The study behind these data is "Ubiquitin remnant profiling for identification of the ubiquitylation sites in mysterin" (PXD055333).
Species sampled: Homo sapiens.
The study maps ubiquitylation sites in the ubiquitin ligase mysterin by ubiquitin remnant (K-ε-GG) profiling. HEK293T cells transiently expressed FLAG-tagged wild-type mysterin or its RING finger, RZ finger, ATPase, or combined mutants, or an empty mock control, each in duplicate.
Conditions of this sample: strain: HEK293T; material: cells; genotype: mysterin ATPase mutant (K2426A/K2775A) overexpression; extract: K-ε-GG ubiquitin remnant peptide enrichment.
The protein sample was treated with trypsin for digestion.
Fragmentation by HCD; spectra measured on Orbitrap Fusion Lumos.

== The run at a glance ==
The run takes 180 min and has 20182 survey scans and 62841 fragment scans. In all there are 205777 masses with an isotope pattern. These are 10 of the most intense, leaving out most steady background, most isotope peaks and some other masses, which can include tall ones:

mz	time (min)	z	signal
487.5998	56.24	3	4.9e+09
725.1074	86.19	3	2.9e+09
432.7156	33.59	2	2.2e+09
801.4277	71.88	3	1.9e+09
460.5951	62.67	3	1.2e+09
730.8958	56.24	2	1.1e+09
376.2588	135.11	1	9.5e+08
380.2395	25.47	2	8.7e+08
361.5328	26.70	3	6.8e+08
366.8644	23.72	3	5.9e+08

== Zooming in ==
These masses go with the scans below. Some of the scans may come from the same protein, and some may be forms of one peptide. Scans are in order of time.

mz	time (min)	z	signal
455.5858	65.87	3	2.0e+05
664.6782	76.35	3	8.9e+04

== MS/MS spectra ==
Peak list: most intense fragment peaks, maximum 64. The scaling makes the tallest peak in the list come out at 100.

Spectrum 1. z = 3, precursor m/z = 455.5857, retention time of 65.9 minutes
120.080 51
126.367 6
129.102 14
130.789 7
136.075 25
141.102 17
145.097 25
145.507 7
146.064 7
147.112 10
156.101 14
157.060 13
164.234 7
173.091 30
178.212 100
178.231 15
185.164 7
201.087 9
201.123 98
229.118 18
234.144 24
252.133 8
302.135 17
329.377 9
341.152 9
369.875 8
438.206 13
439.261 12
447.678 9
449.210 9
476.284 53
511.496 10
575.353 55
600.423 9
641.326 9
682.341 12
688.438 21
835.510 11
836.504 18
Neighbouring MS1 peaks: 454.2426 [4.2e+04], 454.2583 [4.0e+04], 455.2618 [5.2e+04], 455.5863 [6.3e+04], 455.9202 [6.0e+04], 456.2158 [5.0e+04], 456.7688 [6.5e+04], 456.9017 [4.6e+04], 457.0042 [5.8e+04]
Assigned peaks: 201.123 is a2 | 575.353 is y4 | 476.284 is y3 | 120.080 is immonium F | 173.091 is int. TA | 145.097 is int. TA-CO | 234.144 is y2 | 688.438 is y5 | 229.118 is b2 | 302.135 is int. TAE | 129.102 is y1-H2O | 835.510 is y6 | 147.112 is y1 | 201.087 is int. AE
Proposed peptides:
* DITAEFLVK[GG]SK | 0.99
Source protein: Lysine-specific histone demethylase 1A (KDM1A, O60341)

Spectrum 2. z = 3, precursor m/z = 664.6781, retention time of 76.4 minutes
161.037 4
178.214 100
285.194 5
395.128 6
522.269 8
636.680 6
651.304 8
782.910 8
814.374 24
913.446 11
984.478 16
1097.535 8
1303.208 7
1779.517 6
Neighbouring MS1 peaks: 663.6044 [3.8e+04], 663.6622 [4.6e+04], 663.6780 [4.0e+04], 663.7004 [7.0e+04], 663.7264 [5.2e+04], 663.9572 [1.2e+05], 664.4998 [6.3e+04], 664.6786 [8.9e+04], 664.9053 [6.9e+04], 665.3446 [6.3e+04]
Assigned peaks: 814.374 is y6 | 984.478 is y8 | 913.446 is y7 | 651.304 is y5 | 522.269 is y4 | 782.910 is y12++
Proposed peptides:
* VGGVDPK[GG]QLAVYEEFAR | 0.90
Source protein: CCR4-NOT transcription complex subunit 1 (CNOT1, A5YKK6)

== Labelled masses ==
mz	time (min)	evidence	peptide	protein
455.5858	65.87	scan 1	DITAEFLVK[GG]SK	KDM1A
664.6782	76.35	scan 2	VGGVDPK[GG]QLAVYEEFAR	CNOT1